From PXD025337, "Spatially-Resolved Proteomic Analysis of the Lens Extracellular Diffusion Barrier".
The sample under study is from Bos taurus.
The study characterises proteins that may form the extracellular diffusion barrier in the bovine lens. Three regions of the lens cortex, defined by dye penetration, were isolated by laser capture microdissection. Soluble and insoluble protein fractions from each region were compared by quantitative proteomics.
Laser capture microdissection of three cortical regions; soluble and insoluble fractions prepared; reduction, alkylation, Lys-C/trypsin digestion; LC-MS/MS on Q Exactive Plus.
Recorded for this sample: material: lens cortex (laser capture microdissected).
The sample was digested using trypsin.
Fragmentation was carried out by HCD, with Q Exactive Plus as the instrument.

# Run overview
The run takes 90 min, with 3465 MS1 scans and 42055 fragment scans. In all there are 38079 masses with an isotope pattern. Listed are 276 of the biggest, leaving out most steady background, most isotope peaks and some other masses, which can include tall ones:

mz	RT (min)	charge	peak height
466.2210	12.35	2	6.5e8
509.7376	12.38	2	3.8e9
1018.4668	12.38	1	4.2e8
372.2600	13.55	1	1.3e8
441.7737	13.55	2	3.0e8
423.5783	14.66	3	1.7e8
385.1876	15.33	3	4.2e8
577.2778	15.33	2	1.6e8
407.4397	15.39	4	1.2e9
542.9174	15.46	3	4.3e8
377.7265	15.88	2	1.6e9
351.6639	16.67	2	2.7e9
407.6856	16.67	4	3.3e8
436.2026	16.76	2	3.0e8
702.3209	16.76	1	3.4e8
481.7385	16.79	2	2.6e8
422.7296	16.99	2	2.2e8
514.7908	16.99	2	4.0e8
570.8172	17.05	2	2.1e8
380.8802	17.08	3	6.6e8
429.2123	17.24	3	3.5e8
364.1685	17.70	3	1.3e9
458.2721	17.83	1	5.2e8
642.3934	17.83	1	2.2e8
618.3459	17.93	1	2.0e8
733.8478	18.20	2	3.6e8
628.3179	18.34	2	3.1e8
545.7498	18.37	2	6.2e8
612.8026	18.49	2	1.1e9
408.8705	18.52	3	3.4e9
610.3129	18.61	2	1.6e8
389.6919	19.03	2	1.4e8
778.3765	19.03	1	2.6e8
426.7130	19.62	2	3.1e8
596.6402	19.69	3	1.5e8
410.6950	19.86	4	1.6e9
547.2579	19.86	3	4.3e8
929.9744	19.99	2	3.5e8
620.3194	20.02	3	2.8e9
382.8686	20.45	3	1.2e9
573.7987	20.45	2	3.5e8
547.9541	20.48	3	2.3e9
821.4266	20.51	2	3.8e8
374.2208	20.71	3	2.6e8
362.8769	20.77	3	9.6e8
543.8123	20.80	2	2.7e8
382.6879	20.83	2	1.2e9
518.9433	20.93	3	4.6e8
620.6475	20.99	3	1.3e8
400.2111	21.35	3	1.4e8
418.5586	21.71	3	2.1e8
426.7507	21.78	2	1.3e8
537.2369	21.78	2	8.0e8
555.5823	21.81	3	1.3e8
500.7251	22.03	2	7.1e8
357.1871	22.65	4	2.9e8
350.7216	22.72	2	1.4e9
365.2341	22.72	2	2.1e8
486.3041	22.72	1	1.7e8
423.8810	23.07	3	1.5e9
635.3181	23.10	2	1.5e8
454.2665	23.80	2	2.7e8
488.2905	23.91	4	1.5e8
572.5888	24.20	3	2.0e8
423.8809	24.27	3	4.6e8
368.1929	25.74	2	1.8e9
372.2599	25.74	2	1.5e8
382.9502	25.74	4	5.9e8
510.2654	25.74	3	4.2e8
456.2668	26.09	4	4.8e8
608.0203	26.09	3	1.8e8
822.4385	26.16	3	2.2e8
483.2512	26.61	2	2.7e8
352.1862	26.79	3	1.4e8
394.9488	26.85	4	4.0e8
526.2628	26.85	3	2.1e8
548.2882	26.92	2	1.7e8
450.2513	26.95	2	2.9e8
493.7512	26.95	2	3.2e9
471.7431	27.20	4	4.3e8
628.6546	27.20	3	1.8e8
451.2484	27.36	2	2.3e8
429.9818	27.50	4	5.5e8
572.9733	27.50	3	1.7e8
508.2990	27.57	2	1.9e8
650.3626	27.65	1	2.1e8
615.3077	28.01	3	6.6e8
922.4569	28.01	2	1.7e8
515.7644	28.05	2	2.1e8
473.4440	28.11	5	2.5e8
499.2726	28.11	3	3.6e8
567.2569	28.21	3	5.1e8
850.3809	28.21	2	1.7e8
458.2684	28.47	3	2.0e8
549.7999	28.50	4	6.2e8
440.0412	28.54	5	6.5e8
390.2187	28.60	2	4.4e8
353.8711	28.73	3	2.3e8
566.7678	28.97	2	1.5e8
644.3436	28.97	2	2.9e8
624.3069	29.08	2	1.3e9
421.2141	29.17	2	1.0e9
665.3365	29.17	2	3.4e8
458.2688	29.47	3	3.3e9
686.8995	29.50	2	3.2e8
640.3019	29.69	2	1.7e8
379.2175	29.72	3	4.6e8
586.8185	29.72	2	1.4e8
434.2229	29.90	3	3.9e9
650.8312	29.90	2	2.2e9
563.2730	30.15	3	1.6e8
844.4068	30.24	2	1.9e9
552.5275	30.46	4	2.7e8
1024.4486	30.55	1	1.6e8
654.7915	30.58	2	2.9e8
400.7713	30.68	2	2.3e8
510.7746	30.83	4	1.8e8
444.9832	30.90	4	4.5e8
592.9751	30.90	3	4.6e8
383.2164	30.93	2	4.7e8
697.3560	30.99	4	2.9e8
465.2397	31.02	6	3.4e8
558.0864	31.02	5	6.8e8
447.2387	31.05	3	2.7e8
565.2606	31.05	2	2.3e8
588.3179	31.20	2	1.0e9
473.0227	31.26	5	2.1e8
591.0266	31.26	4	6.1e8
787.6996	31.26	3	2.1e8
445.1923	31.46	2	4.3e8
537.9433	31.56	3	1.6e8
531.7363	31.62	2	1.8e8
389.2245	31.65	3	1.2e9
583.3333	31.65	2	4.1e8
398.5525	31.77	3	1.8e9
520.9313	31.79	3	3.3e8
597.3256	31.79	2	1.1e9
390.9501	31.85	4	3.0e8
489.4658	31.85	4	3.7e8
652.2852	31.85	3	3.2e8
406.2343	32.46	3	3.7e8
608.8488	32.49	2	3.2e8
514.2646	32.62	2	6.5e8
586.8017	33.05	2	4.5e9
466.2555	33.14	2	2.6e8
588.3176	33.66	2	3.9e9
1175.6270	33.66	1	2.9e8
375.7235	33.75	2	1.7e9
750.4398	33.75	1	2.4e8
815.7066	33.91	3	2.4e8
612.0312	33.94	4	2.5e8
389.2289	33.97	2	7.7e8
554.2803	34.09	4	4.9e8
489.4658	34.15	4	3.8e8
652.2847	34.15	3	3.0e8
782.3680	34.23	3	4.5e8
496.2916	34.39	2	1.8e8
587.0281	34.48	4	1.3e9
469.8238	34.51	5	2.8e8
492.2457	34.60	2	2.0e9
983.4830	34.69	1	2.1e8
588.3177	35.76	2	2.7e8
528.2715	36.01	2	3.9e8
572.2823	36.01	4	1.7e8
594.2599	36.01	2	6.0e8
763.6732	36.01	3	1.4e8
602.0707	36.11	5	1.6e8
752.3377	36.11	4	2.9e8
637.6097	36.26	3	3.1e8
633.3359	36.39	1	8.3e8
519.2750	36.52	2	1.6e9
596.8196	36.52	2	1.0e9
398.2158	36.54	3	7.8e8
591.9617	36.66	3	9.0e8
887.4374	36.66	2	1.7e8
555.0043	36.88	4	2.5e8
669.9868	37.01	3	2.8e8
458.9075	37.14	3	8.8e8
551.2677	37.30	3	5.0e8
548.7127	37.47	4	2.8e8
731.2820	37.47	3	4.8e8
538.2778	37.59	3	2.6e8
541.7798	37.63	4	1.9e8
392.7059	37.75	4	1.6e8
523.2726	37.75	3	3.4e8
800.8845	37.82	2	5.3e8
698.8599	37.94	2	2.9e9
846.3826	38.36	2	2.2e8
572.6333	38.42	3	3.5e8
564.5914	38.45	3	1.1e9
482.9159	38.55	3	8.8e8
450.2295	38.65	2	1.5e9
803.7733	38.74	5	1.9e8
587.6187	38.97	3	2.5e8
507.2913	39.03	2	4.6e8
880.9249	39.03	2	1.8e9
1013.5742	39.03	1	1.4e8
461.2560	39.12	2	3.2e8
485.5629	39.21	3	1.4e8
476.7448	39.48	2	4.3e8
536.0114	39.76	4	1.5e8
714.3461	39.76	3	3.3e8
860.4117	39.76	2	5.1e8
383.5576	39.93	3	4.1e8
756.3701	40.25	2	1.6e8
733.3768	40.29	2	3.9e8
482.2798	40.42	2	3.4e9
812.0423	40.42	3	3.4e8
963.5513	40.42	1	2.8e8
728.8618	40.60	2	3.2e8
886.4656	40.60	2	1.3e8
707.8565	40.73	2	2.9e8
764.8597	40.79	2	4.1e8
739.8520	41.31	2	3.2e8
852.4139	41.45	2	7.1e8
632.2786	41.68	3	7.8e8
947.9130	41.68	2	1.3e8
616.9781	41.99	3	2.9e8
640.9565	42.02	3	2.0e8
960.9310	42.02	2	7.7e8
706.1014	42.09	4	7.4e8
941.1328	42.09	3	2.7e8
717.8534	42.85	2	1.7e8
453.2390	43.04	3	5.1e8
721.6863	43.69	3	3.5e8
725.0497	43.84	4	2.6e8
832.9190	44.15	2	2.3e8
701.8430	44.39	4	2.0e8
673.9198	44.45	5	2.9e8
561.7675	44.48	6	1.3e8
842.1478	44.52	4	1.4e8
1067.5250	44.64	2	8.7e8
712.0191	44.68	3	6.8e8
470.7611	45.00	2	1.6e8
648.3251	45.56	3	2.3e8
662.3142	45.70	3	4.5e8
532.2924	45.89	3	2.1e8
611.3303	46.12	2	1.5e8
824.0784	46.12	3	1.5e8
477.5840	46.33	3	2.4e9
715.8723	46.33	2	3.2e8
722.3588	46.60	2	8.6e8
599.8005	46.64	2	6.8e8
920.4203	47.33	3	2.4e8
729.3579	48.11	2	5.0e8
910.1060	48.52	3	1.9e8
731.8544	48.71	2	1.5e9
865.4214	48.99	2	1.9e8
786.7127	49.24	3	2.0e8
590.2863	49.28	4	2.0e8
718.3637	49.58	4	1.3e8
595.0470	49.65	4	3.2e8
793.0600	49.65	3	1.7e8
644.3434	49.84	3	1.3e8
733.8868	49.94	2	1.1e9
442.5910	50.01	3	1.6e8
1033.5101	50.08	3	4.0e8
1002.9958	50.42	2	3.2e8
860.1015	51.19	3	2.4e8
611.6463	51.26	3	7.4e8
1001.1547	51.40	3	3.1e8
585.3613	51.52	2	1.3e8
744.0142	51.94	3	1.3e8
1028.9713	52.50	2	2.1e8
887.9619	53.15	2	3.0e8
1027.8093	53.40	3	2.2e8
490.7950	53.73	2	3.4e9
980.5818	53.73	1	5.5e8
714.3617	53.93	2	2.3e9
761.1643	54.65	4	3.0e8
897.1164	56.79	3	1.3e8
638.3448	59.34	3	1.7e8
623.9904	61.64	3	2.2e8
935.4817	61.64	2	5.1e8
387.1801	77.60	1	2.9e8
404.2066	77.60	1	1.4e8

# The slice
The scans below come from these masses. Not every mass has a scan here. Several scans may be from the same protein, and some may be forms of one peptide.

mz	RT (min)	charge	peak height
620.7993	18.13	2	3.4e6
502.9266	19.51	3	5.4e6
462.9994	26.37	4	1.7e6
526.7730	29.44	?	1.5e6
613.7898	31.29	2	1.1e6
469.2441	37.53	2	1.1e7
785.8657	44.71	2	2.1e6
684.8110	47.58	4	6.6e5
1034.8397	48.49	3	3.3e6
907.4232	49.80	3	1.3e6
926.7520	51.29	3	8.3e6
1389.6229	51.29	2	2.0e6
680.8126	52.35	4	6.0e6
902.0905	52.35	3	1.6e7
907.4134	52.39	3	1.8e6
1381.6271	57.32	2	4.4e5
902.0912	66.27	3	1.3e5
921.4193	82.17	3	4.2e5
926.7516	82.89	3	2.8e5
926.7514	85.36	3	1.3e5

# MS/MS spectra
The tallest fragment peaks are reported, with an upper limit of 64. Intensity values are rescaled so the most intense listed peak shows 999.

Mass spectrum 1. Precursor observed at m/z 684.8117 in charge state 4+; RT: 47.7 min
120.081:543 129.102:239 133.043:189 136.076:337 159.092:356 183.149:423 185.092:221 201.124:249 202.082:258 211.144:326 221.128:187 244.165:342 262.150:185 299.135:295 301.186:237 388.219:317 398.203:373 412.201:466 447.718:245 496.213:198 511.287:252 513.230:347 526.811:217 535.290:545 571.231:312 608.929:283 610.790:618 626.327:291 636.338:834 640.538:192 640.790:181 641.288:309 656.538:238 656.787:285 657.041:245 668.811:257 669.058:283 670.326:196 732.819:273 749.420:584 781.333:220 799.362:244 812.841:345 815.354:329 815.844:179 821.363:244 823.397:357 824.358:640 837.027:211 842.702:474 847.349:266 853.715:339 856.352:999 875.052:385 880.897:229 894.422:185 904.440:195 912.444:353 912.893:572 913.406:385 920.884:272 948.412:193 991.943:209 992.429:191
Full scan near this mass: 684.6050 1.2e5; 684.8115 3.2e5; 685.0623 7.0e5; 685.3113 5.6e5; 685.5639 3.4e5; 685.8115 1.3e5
Call: LPSNVDQSALSC[Carbamidomethyl]SLSADGM[Oxidation]LTFSGPK with a potassium ion in place of a proton (+37.956 Da) (unlocalised)
Estimated confidence: 90%
Matched peaks:
- imm. F, 120.081
- y1-H2O, 129.102
- imm. C(cam), 133.043
- a2, 183.149
- b2, 211.144
- y2, 244.165
- internal PSN, 299.135
- y3, 301.186
- y4, 388.219
- internal PSNV, 398.203
- b5, 511.287
- internal PSNVD, 513.230
- y5, 535.290
- y6, 636.338
- internal PSNVDQ, 641.288
- y25++++, 656.538
- y25++++ iso1, 656.787
- y25++++ iso2, 657.041
- parent-CH4SO++++, 668.811
- parent-CH4SO++++ iso1, 669.058
- y14++, 732.819
- y7, 749.420
- y15++, 812.841
- b8-H2O, 823.397
- y16-CH4SO++, 824.358
- y16-H2O++, 847.349
- y16++, 856.352
- y17-CH4SO++, 880.897
- b9-H2O, 894.422
- b9, 912.444
- y17++, 912.893
- y18++, 948.412
- y19++, 991.943

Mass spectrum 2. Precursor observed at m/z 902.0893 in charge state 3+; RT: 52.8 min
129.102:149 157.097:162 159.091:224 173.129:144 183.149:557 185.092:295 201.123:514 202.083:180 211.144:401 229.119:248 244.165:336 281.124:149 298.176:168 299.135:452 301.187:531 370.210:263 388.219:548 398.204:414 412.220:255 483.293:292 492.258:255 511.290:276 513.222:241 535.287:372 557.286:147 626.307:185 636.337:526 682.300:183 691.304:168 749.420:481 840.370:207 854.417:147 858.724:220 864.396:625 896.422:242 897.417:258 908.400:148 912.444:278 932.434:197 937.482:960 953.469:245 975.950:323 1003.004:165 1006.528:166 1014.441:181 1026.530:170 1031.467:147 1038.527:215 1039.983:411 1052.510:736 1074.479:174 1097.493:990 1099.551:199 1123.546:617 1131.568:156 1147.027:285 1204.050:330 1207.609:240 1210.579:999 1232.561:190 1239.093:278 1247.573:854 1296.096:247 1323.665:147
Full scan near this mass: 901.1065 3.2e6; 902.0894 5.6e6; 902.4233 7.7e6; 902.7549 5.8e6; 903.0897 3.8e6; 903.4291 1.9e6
Call: not identified

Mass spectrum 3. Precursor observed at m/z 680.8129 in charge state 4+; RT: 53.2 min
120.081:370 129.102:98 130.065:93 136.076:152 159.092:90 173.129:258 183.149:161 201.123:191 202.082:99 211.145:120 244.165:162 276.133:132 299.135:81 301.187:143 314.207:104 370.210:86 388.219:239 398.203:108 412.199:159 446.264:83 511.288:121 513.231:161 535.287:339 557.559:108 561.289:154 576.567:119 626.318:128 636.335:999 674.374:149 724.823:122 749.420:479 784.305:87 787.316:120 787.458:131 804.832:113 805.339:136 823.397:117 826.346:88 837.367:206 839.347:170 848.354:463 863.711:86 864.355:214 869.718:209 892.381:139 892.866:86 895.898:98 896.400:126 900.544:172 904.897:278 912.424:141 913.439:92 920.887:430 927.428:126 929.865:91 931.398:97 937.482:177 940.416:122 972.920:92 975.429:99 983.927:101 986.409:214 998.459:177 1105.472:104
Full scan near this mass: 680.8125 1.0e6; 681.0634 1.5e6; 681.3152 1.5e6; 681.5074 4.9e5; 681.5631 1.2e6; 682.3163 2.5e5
Relative to scan 1, this peptide measures about 16.00 Da lighter. Recurring here: that scan's b2, b5, y2, y3, y4, y5, y6 and y7. Moved by the same mass, divided by the ion's charge: scan 1's y14++ to 724.823, y15++ to 804.832, y16++ to 848.354, y17++ to 904.897, y18++ to 940.416.
Call: LPSNVDQSALSC[Carbamidomethyl]SLSADGMLTFSGPK with a calcium ion in place of two protons (+37.947 Da) (unlocalised)
Estimated confidence: 90%
Matched peaks:
- imm. F, 120.081
- y1-H2O, 129.102
- internal LS-CO, 173.129
- a2, 183.149
- internal LS, 201.123
- internal SN, 202.082
- b2, 211.145
- y2, 244.165
- internal PSN, 299.135
- y3, 301.187
- y4-H2O, 370.210
- y4, 388.219
- internal PSNV, 398.203
- b5, 511.288
- internal PSNVD, 513.231
- y5, 535.287
- b6, 626.318
- y6, 636.335
- y14++, 724.823
- y7, 749.420
- y15++, 804.832
- y15++ iso1, 805.339
- b8-H2O, 823.397
- y16-H2O++, 839.347
- y16++, 848.354
- y17-H2O++, 895.898
- y17-H2O++ iso1, 896.400
- y17++, 904.897
- y9, 937.482
- y18++, 940.416
- y19++, 983.927
- y21++, 1105.472

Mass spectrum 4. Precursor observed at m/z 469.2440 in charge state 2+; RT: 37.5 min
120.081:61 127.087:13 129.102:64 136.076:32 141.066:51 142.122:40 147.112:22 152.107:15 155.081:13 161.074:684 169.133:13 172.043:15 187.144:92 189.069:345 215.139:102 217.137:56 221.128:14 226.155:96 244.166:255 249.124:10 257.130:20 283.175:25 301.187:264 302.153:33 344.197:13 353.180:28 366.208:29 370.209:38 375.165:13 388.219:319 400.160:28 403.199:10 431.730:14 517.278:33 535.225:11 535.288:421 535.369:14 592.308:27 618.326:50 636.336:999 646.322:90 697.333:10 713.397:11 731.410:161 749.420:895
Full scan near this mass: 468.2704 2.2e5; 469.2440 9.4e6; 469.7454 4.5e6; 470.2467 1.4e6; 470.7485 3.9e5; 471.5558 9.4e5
Relative to scan 3, this peptide measures about 1782.75 Da lighter. Shared peaks include that scan's y2, y3, y4, y5, y6 and y7.
Call: GMLTFSGPK
Estimated confidence: 99%
Matched peaks:
- imm. F, 120.081
- internal GP-CO, 127.087
- y1-H2O, 129.102
- y1, 147.112
- internal GP, 155.081
- a2, 161.074
- internal LT-CO, 187.144
- b2, 189.069
- internal LT, 215.139
- internal TF-CO, 221.128
- y2-H2O, 226.155
- y2, 244.166
- internal TF, 249.124
- y3-H2O, 283.175
- y3, 301.187
- b3, 302.153
- y7-H2O++, 366.208
- y4-H2O, 370.209
- y4, 388.219
- b4, 403.199
- y8-H2O++, 431.730
- y5-H2O, 517.278
- y5, 535.288
- y6-H2O, 618.326
- y6, 636.336
- y7-H2O, 731.410
- y7, 749.420

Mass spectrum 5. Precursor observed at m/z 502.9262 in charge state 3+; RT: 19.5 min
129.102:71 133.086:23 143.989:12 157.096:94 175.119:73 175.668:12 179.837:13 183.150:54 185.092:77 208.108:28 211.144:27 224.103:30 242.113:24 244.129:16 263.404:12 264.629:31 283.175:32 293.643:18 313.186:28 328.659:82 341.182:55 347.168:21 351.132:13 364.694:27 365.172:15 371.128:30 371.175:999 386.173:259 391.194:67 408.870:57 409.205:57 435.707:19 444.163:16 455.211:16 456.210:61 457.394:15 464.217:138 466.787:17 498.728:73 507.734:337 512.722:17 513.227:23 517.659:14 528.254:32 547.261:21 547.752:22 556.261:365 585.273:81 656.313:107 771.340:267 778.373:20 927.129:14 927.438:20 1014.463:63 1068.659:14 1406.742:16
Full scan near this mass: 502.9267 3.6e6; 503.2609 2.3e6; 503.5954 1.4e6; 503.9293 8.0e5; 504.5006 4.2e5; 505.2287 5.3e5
Call: GPKIPSGVDAGHSER
Estimated confidence: 99%
Matched peaks:
- internal GV-CO, 129.102
- b3-H2O++, 133.086
- internal GV, 157.096
- y1, 175.119
- internal IP-CO, 183.150
- internal PS, 185.092
- internal IP, 211.144
- internal PSG-H2O, 224.103
- internal PSG, 242.113
- internal SGV, 244.129
- y4++, 264.629
- b3, 283.175
- y6++, 328.659
- internal PSGV, 341.182
- y7++, 386.173
- y3, 391.194
- y12+++, 408.870
- y12+++ iso1, 409.205
- y8++, 435.707
- y9-H2O++, 455.211
- internal PSGVD, 456.210
- y9++, 464.217
- y10-H2O++, 498.728
- y10++, 507.734
- y4, 528.254
- y11-H2O++, 547.261
- y11-NH3++, 547.752
- y11++, 556.261
- y5, 585.273
- y6, 656.313
- y7, 771.340
- y9, 927.438
- y10, 1014.463

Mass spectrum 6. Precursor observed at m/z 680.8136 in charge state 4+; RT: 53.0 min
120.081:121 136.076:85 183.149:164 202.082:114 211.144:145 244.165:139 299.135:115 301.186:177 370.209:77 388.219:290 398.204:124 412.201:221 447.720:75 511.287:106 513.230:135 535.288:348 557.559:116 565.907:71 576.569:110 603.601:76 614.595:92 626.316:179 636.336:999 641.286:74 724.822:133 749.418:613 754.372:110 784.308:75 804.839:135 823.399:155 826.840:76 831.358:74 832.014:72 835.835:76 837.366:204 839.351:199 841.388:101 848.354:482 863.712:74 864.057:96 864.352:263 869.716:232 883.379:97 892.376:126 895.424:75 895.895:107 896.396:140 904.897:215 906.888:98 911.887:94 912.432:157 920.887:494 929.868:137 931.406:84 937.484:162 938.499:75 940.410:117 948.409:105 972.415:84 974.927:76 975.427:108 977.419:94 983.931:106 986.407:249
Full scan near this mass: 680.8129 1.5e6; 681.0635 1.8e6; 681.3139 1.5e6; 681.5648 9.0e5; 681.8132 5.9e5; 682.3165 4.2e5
Compared with scan 1, this peptide measures about 15.99 Da lighter. Shared peaks include scan 1's b5, b9, y2, y3, y4, y5, y6 and y7. Shifted by that mass, divided by the ion's charge: that scan's y14++ to 724.822, y15++ to 804.839, y16++ to 848.354, y17++ to 904.897, y18++ to 940.410.
Call: LPSNVDQSALSC[Carbamidomethyl]SLSADGMLTFSGPK with a potassium ion in place of a proton (+37.956 Da); the site is not settled
Estimated confidence: 90%
Matched peaks:
- imm. F, 120.081
- a2, 183.149
- internal SN, 202.082
- b2, 211.144
- y2, 244.165
- internal PSN, 299.135
- y3, 301.186
- y4-H2O, 370.209
- y4, 388.219
- internal PSNV, 398.204
- b5, 511.287
- internal PSNVD, 513.230
- y5, 535.288
- b6, 626.316
- y6, 636.336
- internal PSNVDQ, 641.286
- y14++, 724.822
- y7, 749.418
- b7, 754.372
- y15++, 804.839
- b8-H2O, 823.399
- y16-H2O++, 839.351
- y16++, 848.354
- b9-NH3, 895.424
- y17-H2O++, 895.895
- y17-NH3++, 896.396
- y17++, 904.897
- b9, 912.432
- y18-H2O++, 931.406
- y9, 937.484
- y18++, 940.410
- y19-H2O++, 974.927
- y19-NH3++, 975.427
- y19++, 983.931

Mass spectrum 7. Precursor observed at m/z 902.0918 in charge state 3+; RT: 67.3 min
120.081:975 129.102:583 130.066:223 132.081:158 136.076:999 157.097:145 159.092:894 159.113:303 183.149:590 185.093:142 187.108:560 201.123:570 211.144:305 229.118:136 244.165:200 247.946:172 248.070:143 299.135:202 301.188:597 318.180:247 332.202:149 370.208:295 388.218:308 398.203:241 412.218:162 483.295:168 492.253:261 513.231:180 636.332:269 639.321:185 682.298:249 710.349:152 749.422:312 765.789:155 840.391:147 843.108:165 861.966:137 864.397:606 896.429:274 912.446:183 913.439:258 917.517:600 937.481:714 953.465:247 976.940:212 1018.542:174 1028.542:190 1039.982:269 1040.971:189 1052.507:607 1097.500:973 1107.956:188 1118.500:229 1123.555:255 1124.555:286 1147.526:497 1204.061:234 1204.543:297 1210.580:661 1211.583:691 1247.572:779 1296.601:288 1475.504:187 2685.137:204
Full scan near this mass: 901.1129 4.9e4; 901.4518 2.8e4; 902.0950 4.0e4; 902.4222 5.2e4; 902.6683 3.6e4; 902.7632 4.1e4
Compared with scan 3, this peptide measures about 15.97 Da lighter. Recurring here: scan 3's b2, y2, y3, y4, y6, y7 and y9. Shifted by that mass, divided by the ion's charge: that scan's y21++ to 1097.500.
Call: LPSNVDQSALSC[Carbamidomethyl]SLSADGMLTFSGPK + a sodium ion in place of a proton (+21.982 Da) (site open)
Estimated confidence: 90%
Matched peaks:
- imm. F, 120.081
- y1-H2O, 129.102
- a2, 183.149
- b2, 211.144
- y2, 244.165
- internal PSN, 299.135
- y3, 301.188
- y4-H2O, 370.208
- y4, 388.218
- internal PSNV, 398.203
- b4, 412.218
- y6, 636.332
- y7, 749.422
- y25+++, 864.397
- parent-NH3+++, 896.429
- y18-H2O++, 912.446
- y9, 937.481
- y10, 1052.507
- y21++, 1097.500
- y11, 1123.555
- y11 iso1, 1124.555
- y23++, 1204.061
- y12, 1210.580
- y12 iso1, 1211.583
- y24++, 1247.572

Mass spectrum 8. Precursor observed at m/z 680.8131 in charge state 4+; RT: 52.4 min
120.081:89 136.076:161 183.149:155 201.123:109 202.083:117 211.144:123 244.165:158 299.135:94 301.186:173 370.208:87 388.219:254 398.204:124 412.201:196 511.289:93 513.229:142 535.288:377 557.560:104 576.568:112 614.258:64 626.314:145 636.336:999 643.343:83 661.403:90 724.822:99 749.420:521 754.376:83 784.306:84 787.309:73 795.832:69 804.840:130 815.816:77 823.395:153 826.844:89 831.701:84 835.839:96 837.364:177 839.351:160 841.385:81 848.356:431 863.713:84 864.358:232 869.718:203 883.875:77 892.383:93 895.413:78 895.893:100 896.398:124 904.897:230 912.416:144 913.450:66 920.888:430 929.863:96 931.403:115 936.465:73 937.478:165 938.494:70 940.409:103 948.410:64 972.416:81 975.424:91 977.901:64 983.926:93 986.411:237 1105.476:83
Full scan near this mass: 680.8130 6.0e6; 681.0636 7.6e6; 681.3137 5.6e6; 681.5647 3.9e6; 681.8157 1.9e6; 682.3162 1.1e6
Same precursor as scan 6. The peaks in common include that scan's y7, y9, y14++, y15++, y16++, y17++, y18++ and y19++.
Call: LPSNVDQSALSC[Carbamidomethyl]SLSADGMLTFSGPK, carrying a potassium ion in place of a proton (+37.956 Da) at an undetermined site
Estimated confidence: 90%
Matched peaks:
- imm. F, 120.081
- a2, 183.149
- internal LS, 201.123
- internal SN, 202.083
- b2, 211.144
- y2, 244.165
- internal PSN, 299.135
- y3, 301.186
- y4-H2O, 370.208
- y4, 388.219
- internal PSNV, 398.204
- b5, 511.289
- internal PSNVD, 513.229
- y5, 535.288
- b6, 626.314
- y6, 636.336
- y14++, 724.822
- y7, 749.420
- b7, 754.376
- y15-H2O++, 795.832
- y15++, 804.840
- b8-H2O, 823.395
- y16-H2O++, 839.351
- y16++, 848.356
- b9-NH3, 895.413
- y17-H2O++, 895.893
- y17-NH3++, 896.398
- y17++, 904.897
- y18-H2O++, 931.403
- y9, 937.478
- y18++, 940.409
- y19-NH3++, 975.424
- y19++, 983.926
- y21++, 1105.476

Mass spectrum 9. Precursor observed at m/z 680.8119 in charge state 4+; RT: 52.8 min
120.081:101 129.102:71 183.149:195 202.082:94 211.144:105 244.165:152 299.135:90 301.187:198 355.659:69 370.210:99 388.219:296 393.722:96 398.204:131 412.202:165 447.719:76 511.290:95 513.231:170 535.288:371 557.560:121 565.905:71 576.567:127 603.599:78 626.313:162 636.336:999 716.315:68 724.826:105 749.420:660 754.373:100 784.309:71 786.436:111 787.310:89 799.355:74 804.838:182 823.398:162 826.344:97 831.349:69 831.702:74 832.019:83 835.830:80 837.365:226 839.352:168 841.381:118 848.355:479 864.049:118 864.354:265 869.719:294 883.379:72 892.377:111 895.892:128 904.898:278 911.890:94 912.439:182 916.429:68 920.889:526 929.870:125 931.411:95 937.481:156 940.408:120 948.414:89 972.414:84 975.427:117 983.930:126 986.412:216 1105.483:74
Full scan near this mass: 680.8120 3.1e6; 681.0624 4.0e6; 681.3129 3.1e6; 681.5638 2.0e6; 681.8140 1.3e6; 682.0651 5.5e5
Same precursor as scan 3 and at about the same time. Shared peaks include scan 3's y9, y14++, y15++, y16++, y17++, y18++, y19++ and y21++.
Call: LPSNVDQSALSC[Carbamidomethyl]SLSADGMLTFSGPK + a calcium ion in place of two protons (+37.947 Da) (site open)
Estimated confidence: 90%
Matched peaks:
- imm. F, 120.081
- y1-H2O, 129.102
- a2, 183.149
- internal SN, 202.082
- b2, 211.144
- y2, 244.165
- internal PSN, 299.135
- y3, 301.187
- y4-H2O, 370.210
- y4, 388.219
- internal PSNV, 398.204
- b5, 511.290
- internal PSNVD, 513.231
- y5, 535.288
- b6, 626.313
- y6, 636.336
- y14-NH3++, 716.315
- y14++, 724.826
- y7, 749.420
- b7, 754.373
- y15++, 804.838
- b8-H2O, 823.398
- y16-H2O++, 839.352
- y16++, 848.355
- y17-H2O++, 895.892
- y17++, 904.898
- b9, 912.439
- y18-H2O++, 931.411
- y9, 937.481
- y18++, 940.408
- y19-NH3++, 975.427
- y19++, 983.930
- y21++, 1105.483

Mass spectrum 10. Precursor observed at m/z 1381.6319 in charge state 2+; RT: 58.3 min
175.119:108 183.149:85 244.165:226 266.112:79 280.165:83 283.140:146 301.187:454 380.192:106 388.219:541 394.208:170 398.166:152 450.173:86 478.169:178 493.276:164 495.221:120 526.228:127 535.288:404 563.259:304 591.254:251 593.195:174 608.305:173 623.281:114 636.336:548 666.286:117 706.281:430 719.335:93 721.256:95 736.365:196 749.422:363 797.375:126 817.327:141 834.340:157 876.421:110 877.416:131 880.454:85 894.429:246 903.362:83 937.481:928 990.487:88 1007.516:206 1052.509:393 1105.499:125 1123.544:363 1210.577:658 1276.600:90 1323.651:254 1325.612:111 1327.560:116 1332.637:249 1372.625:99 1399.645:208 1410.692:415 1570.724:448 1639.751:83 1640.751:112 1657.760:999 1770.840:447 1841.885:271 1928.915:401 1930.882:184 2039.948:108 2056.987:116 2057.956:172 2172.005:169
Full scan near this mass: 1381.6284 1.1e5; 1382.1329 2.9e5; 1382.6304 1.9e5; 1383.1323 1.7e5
Against scan 6, the neutral mass is about 42.02 Da heavier. The peaks in common include scan 6's y2, y3, y4, y5, y6, y7 and y9.
Call: LPS[Phospho]NVDQSALSC[Carbamidomethyl]SLSADGMLTFSGPK
Estimated confidence: 95%
Matched peaks:
- a2, 183.149
- y2, 244.165
- b3-H3PO4, 280.165
- y3, 301.187
- y4, 388.219
- b4-H3PO4, 394.208
- internal PS[Phospho]NV, 478.169
- b5-H3PO4, 493.276
- y5, 535.288
- a5, 563.259
- b5, 591.254
- internal PS[Phospho]NVD, 593.195
- b6-H3PO4, 608.305
- y6, 636.336
- b6, 706.281
- internal PS[Phospho]NVDQ, 721.256
- b7-H3PO4, 736.365
- y7, 749.422
- b7, 834.340
- y17-NH3++, 877.416
- y8, 880.454
- b9-H3PO4, 894.429
- b8-H2O, 903.362
- y9, 937.481
- b10-H3PO4, 1007.516
- y10, 1052.509
- b10, 1105.499
- y11, 1123.544
- y12, 1210.577
- y13, 1323.651
- parent-H3PO4++, 1332.637
- parent-H2O++, 1372.625
- y14, 1410.692
- y15, 1570.724
- y16-H2O, 1639.751
- y16-H2O iso1, 1640.751
- y16, 1657.760
- y17, 1770.840
- y18, 1841.885
- y19, 1928.915
- y20-NH3, 2039.948
- y21, 2172.005

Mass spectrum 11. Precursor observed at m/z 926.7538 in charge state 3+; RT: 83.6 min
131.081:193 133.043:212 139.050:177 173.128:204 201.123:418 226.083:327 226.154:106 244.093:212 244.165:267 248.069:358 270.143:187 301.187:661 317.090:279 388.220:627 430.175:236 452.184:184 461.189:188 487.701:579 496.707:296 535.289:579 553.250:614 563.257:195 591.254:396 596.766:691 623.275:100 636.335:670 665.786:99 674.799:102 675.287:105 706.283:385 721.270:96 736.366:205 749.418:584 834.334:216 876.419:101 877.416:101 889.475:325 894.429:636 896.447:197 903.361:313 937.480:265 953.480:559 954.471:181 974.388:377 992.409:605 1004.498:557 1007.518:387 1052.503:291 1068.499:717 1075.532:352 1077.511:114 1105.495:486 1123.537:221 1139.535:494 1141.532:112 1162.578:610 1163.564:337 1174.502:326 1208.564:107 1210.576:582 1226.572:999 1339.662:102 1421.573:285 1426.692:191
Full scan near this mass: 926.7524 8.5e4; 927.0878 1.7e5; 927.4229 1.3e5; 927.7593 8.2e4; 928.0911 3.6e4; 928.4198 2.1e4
Compared with scan 10, this peptide measures about 15.99 Da heavier. Recurring here: that scan's b7, b10, y2, y3, y4, y5, y6 and y7. Moved by the same mass: that scan's y8 to 896.447, y9 to 953.480, y10 to 1068.499, y11 to 1139.535, y12 to 1226.572.
Call: LPS[Phospho]NVDQSALSC[Carbamidomethyl]SLSADGM[Oxidation]LTFSGPK
Estimated confidence: 85%
Matched peaks:
- imm. C(cam), 133.043
- internal LS-CO, 173.128
- internal LS, 201.123
- y2-H2O, 226.154
- internal DQ, 244.093
- y2, 244.165
- internal SC[Carbamidomethyl], 248.069
- y3, 301.187
- y4, 388.220
- y5, 535.289
- a5, 563.257
- b5, 591.254
- y6, 636.335
- b6, 706.283
- b7-H3PO4, 736.366
- y7, 749.418
- b7, 834.334
- y9-CH4SO, 889.475
- b9-H3PO4, 894.429
- y8, 896.447
- b8-H2O, 903.361
- y9, 953.480
- b9-H2O, 974.388
- b9, 992.409
- y10-CH4SO, 1004.498
- b10-H3PO4, 1007.518
- y10, 1068.499
- b10, 1105.495
- y11, 1139.535
- y12-CH4SO, 1162.578
- b11-H2O, 1174.502
- y12-H2O, 1208.564
- y12, 1226.572
- y13, 1339.662
- b13-H2O, 1421.573
- y14, 1426.692

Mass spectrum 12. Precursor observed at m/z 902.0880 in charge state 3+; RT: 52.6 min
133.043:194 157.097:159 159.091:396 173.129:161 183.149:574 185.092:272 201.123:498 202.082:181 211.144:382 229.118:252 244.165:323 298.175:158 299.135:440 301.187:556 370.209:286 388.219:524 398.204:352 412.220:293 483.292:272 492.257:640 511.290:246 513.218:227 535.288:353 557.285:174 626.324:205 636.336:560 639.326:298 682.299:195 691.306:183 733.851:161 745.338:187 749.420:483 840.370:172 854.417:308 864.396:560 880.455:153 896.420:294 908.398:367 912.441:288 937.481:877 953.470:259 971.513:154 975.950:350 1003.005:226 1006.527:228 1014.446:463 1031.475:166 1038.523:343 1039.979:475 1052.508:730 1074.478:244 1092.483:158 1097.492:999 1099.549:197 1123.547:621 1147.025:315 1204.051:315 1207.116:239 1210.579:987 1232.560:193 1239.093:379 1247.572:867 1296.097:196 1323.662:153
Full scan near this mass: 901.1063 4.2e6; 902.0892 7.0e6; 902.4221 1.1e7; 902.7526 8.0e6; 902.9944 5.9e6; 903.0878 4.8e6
Call: unknown

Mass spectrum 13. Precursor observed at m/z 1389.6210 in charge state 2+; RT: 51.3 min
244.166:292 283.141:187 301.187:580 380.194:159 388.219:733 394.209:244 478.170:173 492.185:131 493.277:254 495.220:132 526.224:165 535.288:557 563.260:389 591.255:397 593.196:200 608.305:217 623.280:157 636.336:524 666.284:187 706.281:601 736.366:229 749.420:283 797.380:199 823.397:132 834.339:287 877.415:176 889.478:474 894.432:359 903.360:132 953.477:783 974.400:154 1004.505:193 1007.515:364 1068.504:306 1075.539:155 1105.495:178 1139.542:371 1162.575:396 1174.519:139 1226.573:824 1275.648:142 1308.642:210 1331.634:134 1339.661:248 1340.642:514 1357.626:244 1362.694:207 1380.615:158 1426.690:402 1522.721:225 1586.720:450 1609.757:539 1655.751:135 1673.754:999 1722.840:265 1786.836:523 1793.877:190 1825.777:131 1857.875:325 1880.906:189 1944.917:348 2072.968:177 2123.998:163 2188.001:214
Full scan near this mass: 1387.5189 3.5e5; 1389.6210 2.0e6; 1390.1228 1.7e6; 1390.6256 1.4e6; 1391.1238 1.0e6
The same neutral mass as scan 11, in a different charge state, but 32 min earlier. Recurring here: scan 11's y6, y7, y9, y10, y11, y12, y13 and y14.
Call: LPS[Phospho]NVDQSALSC[Carbamidomethyl]SLSADGM[Oxidation]LTFSGPK
Estimated confidence: 90%
Matched peaks:
- y2, 244.166
- y3, 301.187
- y4, 388.219
- b4-H3PO4, 394.209
- internal PS[Phospho]NV, 478.170
- b4, 492.185
- b5-H3PO4, 493.277
- y5, 535.288
- a5, 563.260
- b5, 591.255
- internal PS[Phospho]NVD, 593.196
- b6-H3PO4, 608.305
- y6, 636.336
- b6, 706.281
- b7-H3PO4, 736.366
- y7, 749.420
- b8-H3PO4, 823.397
- b7, 834.339
- y9-CH4SO, 889.478
- b9-H3PO4, 894.432
- b8-H2O, 903.360
- y9, 953.477
- b9-H2O, 974.400
- y10-CH4SO, 1004.505
- b10-H3PO4, 1007.515
- y10, 1068.504
- y11-CH4SO, 1075.539
- b10, 1105.495
- y11, 1139.542
- y12-CH4SO, 1162.575
- b11-H2O, 1174.519
- y12, 1226.573
- y13, 1339.661
- parent-H3PO4++, 1340.642
- parent-CH4SO++, 1357.626
- y14-CH4SO, 1362.694
- parent-H2O++, 1380.615
- y14, 1426.690
- y15-CH4SO, 1522.721
- y15, 1586.720
- y16-CH4SO, 1609.757
- y16-H2O, 1655.751
- y16, 1673.754
- y17-CH4SO, 1722.840
- y17, 1786.836
- y18-CH4SO, 1793.877
- b17, 1825.777
- y18, 1857.875
- y19-CH4SO, 1880.906
- y19, 1944.917
- y20, 2072.968
- y21-CH4SO, 2123.998
- y21, 2188.001

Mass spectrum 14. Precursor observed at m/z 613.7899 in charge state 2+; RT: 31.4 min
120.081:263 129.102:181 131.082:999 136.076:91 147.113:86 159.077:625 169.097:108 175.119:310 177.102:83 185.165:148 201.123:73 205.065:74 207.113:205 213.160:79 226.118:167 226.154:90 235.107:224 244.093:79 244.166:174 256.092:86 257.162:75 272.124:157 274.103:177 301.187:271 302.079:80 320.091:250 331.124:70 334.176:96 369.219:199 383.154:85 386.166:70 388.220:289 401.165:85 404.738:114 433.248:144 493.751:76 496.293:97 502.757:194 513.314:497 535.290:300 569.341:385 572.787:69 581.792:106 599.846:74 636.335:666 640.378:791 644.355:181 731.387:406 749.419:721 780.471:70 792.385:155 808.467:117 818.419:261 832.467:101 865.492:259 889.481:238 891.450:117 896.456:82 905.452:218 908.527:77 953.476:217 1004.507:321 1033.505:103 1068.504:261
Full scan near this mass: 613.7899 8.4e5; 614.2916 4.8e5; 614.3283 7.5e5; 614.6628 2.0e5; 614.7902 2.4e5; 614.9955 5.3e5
Compared with scan 4, the neutral mass is about 289.09 Da heavier. The peaks in common include that scan's y1, y2, y3, y4, y5, y6 and y7.
Call: SADGM[Oxidation]LTFSGPK
Estimated confidence: 99%
Matched peaks:
- imm. F, 120.081
- y1-H2O, 129.102
- a2, 131.082
- y1, 147.113
- b2, 159.077
- y2-H2O, 226.154
- internal ADG, 244.093
- y2, 244.166
- b3-H2O, 256.092
- b3, 274.103
- y3, 301.187
- internal DGM[Oxidation], 320.091
- b4, 331.124
- y4, 388.220
- y5, 535.290
- parent-CH4SO++, 581.792
- y6, 636.335
- y7, 749.419
- y9-CH4SO, 889.481
- y8, 896.456
- y9, 953.476
- y10-CH4SO, 1004.507
- y10, 1068.504

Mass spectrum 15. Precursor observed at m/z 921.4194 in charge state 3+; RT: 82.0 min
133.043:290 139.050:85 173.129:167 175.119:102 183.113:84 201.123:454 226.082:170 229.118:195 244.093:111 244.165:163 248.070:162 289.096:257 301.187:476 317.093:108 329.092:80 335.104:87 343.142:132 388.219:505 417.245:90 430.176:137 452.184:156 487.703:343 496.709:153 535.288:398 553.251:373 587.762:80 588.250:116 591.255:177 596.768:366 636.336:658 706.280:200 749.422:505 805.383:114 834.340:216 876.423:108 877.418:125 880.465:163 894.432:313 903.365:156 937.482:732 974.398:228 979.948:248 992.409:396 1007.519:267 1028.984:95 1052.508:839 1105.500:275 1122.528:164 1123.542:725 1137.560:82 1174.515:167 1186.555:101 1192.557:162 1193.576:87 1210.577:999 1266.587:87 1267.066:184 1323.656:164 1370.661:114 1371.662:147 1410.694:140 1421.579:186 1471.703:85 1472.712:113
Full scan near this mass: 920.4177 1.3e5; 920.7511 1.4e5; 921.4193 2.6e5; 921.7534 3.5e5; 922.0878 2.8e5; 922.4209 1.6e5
Same neutral mass as scan 10, at another charge, but 24 min later. The peaks in common include that scan's y7, y8, y9, y10, y11, y12, y13 and y14.
Call: LPS[Phospho]NVDQSALSC[Carbamidomethyl]SLSADGMLTFSGPK
Estimated confidence: 90%
Matched peaks:
- imm. C(cam), 133.043
- internal LS-CO, 173.129
- internal LS-H2O, 183.113
- internal LS, 201.123
- internal DQ, 244.093
- y2, 244.165
- internal SC[Carbamidomethyl], 248.070
- y3, 301.187
- internal SC[Carbamidomethyl]S-H2O, 317.093
- internal SC[Carbamidomethyl]S, 335.104
- y4, 388.219
- y5, 535.288
- b5, 591.255
- y6, 636.336
- b6, 706.280
- y7, 749.422
- b7, 834.340
- y17-NH3++, 877.418
- y8, 880.465
- b9-H3PO4, 894.432
- b8-H2O, 903.365
- y9, 937.482
- b9-H2O, 974.398
- b9, 992.409
- b10-H3PO4, 1007.519
- y20++, 1028.984
- y10, 1052.508
- b10, 1105.500
- y11, 1123.542
- b11-H2O, 1174.515
- y12-H2O, 1192.557
- y12, 1210.577
- y13, 1323.656
- y14, 1410.694
- b13-H2O, 1421.579

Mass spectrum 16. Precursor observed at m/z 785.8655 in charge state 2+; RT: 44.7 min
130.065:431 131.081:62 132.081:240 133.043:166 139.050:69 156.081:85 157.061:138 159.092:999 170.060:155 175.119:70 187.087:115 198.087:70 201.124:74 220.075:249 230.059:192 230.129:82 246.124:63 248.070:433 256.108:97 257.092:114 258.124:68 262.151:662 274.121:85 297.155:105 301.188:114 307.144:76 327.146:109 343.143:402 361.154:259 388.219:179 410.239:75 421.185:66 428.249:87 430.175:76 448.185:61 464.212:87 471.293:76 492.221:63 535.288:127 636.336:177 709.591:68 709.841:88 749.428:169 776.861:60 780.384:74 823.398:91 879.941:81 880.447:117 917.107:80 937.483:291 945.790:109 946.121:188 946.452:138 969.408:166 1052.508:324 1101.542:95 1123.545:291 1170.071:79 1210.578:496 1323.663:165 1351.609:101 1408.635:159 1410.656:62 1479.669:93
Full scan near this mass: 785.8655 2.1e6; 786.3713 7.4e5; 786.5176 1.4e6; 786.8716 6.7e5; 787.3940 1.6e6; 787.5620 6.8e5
Against scan 4, the neutral mass is about 633.24 Da heavier. The peaks in common include that scan's y3, y4, y5 and y6.
Call: C[Carbamidomethyl]SLSADGMLTFSGPK
Estimated confidence: 99%
Matched peaks:
- a1, 133.043
- internal SL, 201.124
- a2, 220.075
- b2-H2O, 230.059
- b2, 248.070
- y3, 301.188
- b3-H2O, 343.143
- b3, 361.154
- y4, 388.219
- b4-H2O, 430.175
- b4, 448.185
- y5, 535.288
- y6, 636.336
- parent-H2O++, 776.861
- y9, 937.483
- y10, 1052.508
- y11, 1123.545
- y12, 1210.578
- y13, 1323.663

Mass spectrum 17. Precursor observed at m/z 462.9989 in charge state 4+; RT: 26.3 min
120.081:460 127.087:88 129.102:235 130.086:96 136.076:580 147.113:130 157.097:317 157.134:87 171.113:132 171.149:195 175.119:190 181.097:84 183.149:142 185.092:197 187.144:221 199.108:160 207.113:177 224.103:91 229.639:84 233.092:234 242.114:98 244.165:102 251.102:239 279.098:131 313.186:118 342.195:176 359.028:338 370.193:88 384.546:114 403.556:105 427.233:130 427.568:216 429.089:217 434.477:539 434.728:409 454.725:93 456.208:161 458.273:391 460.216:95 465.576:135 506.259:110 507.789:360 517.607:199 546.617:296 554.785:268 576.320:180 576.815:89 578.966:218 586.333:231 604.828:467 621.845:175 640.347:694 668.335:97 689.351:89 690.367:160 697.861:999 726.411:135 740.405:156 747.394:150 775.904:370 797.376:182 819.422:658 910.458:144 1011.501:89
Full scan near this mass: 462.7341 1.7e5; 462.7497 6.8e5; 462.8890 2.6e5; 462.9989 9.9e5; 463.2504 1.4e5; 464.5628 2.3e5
Call: IPSGVDAGHSERAIPVSR with an M+1 precursor
Estimated confidence: 99%
Matched peaks:
- internal GV-CO, 129.102
- internal GV, 157.097
- y1, 175.119
- a2, 183.149
- internal PS, 185.092
- internal PSG-H2O, 224.103
- y4++, 229.639
- internal PSG, 242.114
- y6-NH3++, 313.186
- y10+++, 384.546
- y11+++, 403.556
- y12+++, 427.233
- y12+++ iso1, 427.568
- y17++++, 434.477
- y17++++ iso1, 434.728
- internal PSGVD, 456.208
- y4, 458.273
- y13+++, 465.576
- y9++, 507.789
- y15+++, 517.607
- y16+++, 546.617
- y10++, 576.320
- y17+++, 578.966
- y11++, 604.828
- y12++, 640.347
- y13-NH3++, 689.351
- y13++, 697.861
- y14++, 747.394
- y15++, 775.904
- y16++, 819.422

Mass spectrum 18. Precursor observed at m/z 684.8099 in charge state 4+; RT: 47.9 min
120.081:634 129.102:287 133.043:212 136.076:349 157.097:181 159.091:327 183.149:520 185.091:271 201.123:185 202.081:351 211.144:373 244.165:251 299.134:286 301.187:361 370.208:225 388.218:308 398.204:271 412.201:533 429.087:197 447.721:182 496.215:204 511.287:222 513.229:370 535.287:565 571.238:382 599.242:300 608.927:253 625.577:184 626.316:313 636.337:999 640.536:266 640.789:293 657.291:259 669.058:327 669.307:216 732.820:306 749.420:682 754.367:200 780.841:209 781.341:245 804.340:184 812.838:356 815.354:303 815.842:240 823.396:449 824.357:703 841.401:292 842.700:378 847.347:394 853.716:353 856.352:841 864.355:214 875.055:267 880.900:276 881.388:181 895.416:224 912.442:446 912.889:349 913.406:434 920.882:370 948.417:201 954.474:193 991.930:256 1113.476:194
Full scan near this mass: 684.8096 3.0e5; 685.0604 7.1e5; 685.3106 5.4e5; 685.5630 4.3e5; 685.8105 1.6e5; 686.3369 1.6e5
Against scan 3, this peptide measures about 15.99 Da heavier. Shared peaks include scan 3's b5, b6, y2, y3, y4, y5, y6 and y7. Shifted by that mass, divided by the ion's charge: scan 3's y14++ to 732.820, y15++ to 812.838, y16++ to 856.352, y17++ to 912.889, y18++ to 948.417.
Call: LPSNVDQSALSC[Carbamidomethyl]SLSADGM[Oxidation]LTFSGPK plus a calcium ion in place of two protons (+37.947 Da), site not determined
Estimated confidence: 90%
Matched peaks:
- imm. F, 120.081
- y1-H2O, 129.102
- imm. C(cam), 133.043
- internal PS-CO, 157.097
- a2, 183.149
- internal PS, 185.091
- internal LS, 201.123
- internal SN, 202.081
- b2, 211.144
- y2, 244.165
- internal PSN, 299.134
- y3, 301.187
- y4-H2O, 370.208
- y4, 388.218
- internal PSNV, 398.204
- b5, 511.287
- internal PSNVD, 513.229
- y5, 535.287
- b6, 626.316
- y6, 636.337
- y14++, 732.820
- y7, 749.420
- b7, 754.367
- y15-CH4SO++, 780.841
- y15-CH4SO++ iso1, 781.341
- y15++, 812.838
- b8-H2O, 823.396
- y16-CH4SO++, 824.357
- b8, 841.401
- y16-H2O++, 847.347
- y16++, 856.352
- y17-CH4SO++, 880.900
- b9-NH3, 895.416
- b9, 912.442
- y17++, 912.889
- y18++, 948.417
- y19++, 991.930
- y21++, 1113.476

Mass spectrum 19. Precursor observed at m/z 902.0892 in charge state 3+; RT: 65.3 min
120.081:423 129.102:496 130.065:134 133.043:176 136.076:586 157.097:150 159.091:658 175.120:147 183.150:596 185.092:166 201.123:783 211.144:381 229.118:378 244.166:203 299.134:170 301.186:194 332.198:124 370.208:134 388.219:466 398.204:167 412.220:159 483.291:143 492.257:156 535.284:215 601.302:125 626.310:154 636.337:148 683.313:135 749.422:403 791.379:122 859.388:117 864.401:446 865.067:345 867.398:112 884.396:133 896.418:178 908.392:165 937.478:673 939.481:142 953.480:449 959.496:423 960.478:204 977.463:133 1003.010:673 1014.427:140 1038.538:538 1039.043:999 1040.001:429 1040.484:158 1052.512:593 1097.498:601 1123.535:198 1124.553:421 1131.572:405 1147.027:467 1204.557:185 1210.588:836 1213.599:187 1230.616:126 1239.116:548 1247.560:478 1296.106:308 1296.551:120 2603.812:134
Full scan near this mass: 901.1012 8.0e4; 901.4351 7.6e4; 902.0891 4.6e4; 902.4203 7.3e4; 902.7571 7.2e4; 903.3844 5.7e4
The same precursor as scan 7, but 2 min earlier. The peaks in common include that scan's y7, y9, y10, y11, y12, y21++, y24++ and y25+++.
Call: LPSNVDQSALSC[Carbamidomethyl]SLSADGMLTFSGPK + a sodium ion in place of a proton (+21.982 Da) (site open)
Estimated confidence: 90%
Matched peaks:
- imm. F, 120.081
- y1-H2O, 129.102
- imm. C(cam), 133.043
- a2, 183.150
- b2, 211.144
- y2, 244.166
- internal PSN, 299.134
- y3, 301.186
- y4-H2O, 370.208
- y4, 388.219
- internal PSNV, 398.204
- b4, 412.220
- y5, 535.284
- y6, 636.337
- y7, 749.422
- y25+++, 864.401
- parent-NH3+++, 896.418
- y9, 937.478
- y10, 1052.512
- y21++, 1097.498
- y11, 1123.535
- y22++, 1147.027
- y12, 1210.588
- y24++, 1247.560
- y25++, 1296.106

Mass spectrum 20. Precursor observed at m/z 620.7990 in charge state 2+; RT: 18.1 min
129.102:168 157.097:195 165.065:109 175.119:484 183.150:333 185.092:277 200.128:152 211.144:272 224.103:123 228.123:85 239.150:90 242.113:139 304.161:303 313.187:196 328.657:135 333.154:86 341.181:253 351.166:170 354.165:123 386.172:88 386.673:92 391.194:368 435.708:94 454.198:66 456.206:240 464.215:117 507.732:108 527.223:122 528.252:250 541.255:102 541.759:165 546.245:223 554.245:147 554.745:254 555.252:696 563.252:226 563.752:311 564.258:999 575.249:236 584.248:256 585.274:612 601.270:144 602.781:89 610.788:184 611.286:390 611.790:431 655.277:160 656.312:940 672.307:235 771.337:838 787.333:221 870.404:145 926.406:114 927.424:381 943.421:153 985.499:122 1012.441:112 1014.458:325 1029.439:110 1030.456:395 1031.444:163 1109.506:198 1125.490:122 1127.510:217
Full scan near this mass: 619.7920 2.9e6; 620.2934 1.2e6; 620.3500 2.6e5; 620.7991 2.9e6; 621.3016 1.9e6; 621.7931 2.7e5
Call: IP[Oxidation]SGVDAGHSER
Estimated confidence: 35%
Matched peaks:
- internal GV-CO, 129.102
- internal GV, 157.097
- y1, 175.119
- y2, 304.161
- y6++, 328.657
- y7++, 386.172
- y3, 391.194
- y8++, 435.708
- y9++, 464.215
- y10++, 507.732
- y4, 528.252
- y11-H2O++, 555.252
- y11++, 564.258
- y5, 585.274
- parent-H2O++, 611.790
- y7, 771.337
- y8, 870.404
- y9, 927.424
- y10, 1014.458
- y11-H2O, 1109.506
- y11, 1127.510

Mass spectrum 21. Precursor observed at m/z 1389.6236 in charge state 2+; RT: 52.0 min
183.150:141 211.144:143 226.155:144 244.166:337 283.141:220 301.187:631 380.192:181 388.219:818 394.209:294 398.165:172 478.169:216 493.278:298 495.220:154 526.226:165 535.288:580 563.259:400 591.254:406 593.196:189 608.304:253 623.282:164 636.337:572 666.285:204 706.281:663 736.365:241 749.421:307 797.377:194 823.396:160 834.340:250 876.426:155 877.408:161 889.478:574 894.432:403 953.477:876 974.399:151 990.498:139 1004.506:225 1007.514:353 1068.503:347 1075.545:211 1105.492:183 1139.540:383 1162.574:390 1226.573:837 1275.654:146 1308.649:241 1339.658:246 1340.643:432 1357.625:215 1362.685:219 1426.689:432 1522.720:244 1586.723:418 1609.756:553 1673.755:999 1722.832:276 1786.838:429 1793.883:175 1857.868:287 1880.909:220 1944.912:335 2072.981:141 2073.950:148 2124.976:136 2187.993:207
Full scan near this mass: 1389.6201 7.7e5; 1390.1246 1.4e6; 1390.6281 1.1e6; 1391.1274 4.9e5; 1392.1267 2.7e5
The same precursor as scan 13. Shared peaks include that scan's y14, y15, y16, y17, y18, y19, y20 and y21.
Call: LPS[Phospho]NVDQSALSC[Carbamidomethyl]SLSADGM[Oxidation]LTFSGPK
Estimated confidence: 99%
Matched peaks:
- a2, 183.150
- b2, 211.144
- y2-H2O, 226.155
- y2, 244.166
- y3, 301.187
- y4, 388.219
- b4-H3PO4, 394.209
- internal PS[Phospho]NV, 478.169
- b5-H3PO4, 493.278
- y5, 535.288
- a5, 563.259
- b5, 591.254
- internal PS[Phospho]NVD, 593.196
- b6-H3PO4, 608.304
- y6, 636.337
- b6, 706.281
- b7-H3PO4, 736.365
- y7, 749.421
- b8-H3PO4, 823.396
- b7, 834.340
- y9-CH4SO, 889.478
- b9-H3PO4, 894.432
- y9, 953.477
- b9-H2O, 974.399
- y10-CH4SO, 1004.506
- b10-H3PO4, 1007.514
- y10, 1068.503
- y11-CH4SO, 1075.545
- b10, 1105.492
- y11, 1139.540
- y12-CH4SO, 1162.574
- y12, 1226.573
- y13-CH4SO, 1275.654
- y13, 1339.658
- parent-H3PO4++, 1340.643
- parent-CH4SO++, 1357.625
- y14-CH4SO, 1362.685
- y14, 1426.689
- y15-CH4SO, 1522.720
- y15, 1586.723
- y16-CH4SO, 1609.756
- y16, 1673.755
- y17-CH4SO, 1722.832
- y17, 1786.838
- y18-CH4SO, 1793.883
- y18, 1857.868
- y19-CH4SO, 1880.909
- y19, 1944.912
- y20, 2072.981
- y21, 2187.993

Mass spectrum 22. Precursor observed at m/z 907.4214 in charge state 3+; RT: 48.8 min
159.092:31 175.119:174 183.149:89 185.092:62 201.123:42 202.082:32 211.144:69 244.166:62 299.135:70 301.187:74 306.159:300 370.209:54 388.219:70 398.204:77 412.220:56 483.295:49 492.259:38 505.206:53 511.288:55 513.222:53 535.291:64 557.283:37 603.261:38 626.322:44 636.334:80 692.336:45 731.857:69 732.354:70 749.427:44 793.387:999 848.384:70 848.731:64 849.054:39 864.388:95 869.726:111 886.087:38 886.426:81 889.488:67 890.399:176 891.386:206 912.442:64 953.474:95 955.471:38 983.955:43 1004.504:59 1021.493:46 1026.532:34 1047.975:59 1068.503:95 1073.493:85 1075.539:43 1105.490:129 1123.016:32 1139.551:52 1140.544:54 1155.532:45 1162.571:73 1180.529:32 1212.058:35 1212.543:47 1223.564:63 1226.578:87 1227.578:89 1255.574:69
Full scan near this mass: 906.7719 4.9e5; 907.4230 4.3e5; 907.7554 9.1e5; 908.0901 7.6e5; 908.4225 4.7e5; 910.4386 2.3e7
Call: unassigned

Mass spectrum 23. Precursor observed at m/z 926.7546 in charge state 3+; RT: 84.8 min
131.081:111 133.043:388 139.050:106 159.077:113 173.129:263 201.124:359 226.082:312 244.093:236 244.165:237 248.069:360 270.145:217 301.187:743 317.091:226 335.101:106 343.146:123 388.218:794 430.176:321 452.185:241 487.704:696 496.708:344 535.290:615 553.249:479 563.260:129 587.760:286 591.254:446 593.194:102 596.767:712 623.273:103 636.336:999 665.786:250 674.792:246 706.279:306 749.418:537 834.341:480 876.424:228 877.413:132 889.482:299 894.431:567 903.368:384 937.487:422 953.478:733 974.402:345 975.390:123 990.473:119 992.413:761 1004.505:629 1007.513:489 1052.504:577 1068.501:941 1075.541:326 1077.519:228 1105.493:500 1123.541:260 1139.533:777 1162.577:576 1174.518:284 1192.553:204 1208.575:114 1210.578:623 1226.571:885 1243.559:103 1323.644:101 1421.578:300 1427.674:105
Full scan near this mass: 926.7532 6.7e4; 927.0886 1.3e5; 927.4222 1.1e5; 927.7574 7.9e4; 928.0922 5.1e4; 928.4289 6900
The same precursor as scan 11. Shared peaks include scan 11's y4, y5, y6, y7, y9, y10, y11 and y12.
Call: LPS[Phospho]NVDQSALSC[Carbamidomethyl]SLSADGM[Oxidation]LTFSGPK
Estimated confidence: 80%
Matched peaks:
- internal SA-CO, 131.081
- imm. C(cam), 133.043
- internal SA, 159.077
- internal LS-CO, 173.129
- internal LS, 201.124
- internal DQ, 244.093
- y2, 244.165
- internal SC[Carbamidomethyl], 248.069
- y3, 301.187
- internal SC[Carbamidomethyl]S-H2O, 317.091
- internal SC[Carbamidomethyl]S, 335.101
- y4, 388.218
- y5, 535.290
- a5, 563.260
- b5, 591.254
- internal PS[Phospho]NVD, 593.194
- y6, 636.336
- b6, 706.279
- y7, 749.418
- b7, 834.341
- y9-CH4SO, 889.482
- b9-H3PO4, 894.431
- b8-H2O, 903.368
- y9, 953.478
- b9-H2O, 974.402
- b9-NH3, 975.390
- b9, 992.413
- y10-CH4SO, 1004.505
- b10-H3PO4, 1007.513
- y10, 1068.501
- y11-CH4SO, 1075.541
- b10, 1105.493
- y11, 1139.533
- y12-CH4SO, 1162.577
- b11-H2O, 1174.518
- y12, 1226.571
- b13-H2O, 1421.578

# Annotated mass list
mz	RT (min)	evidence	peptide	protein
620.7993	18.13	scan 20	IP[Oxidation]SGVDAGHSER (only a guess)	CRYAA, if the peptide is right
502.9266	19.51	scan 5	GPKIPSGVDAGHSER	CRYAA
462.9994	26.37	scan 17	IPSGVDAGHSERAIPVSR with an M+1 precursor	CRYAA
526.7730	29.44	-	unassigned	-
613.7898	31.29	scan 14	SADGM[Oxidation]LTFSGPK	CRYAA
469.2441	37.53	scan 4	GMLTFSGPK	CRYAA
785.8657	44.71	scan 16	C[Carbamidomethyl]SLSADGMLTFSGPK	CRYAA
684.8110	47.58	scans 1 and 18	LPSNVDQSALSC[Carbamidomethyl]SLSADGM[Oxidation]LTFSGPK with a potassium ion in place of a proton (+37.956 Da); the site is not settled	CRYAA
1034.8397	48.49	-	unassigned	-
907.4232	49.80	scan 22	unassigned	-
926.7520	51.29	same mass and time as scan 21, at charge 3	LPS[Phospho]NVDQSALSC[Carbamidomethyl]SLSADGM[Oxidation]LTFSGPK	CRYAA
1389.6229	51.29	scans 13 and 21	LPS[Phospho]NVDQSALSC[Carbamidomethyl]SLSADGM[Oxidation]LTFSGPK	CRYAA
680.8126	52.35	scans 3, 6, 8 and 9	LPSNVDQSALSC[Carbamidomethyl]SLSADGMLTFSGPK, carrying a calcium ion in place of two protons (+37.947 Da) at an undetermined site	CRYAA
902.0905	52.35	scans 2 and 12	unassigned	-
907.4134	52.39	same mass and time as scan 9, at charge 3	LPSNVDQSALSC[Carbamidomethyl]SLSADGMLTFSGPK plus a calcium ion in place of two protons (+37.947 Da), site not determined	CRYAA
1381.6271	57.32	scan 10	LPS[Phospho]NVDQSALSC[Carbamidomethyl]SLSADGMLTFSGPK	CRYAA
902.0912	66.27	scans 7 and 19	LPSNVDQSALSC[Carbamidomethyl]SLSADGMLTFSGPK with a sodium ion in place of a proton (+21.982 Da); the site is not settled	CRYAA
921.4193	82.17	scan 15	LPS[Phospho]NVDQSALSC[Carbamidomethyl]SLSADGMLTFSGPK	CRYAA
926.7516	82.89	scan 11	LPS[Phospho]NVDQSALSC[Carbamidomethyl]SLSADGM[Oxidation]LTFSGPK	CRYAA
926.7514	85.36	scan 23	LPS[Phospho]NVDQSALSC[Carbamidomethyl]SLSADGM[Oxidation]LTFSGPK (uncertain)	CRYAA, if the peptide is right

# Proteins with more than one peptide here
- Scans 1, 3, 4, 5, 6, 7, 8, 9, 10, 11, 13, 14, 15, 16, 17, 18, 19 and 21: 6 peptides of Alpha-crystallin A chain (CRYAA, P02470). These scans cover residues 120-163 of its 173 residues. Scans 20 and 23 may belong here too.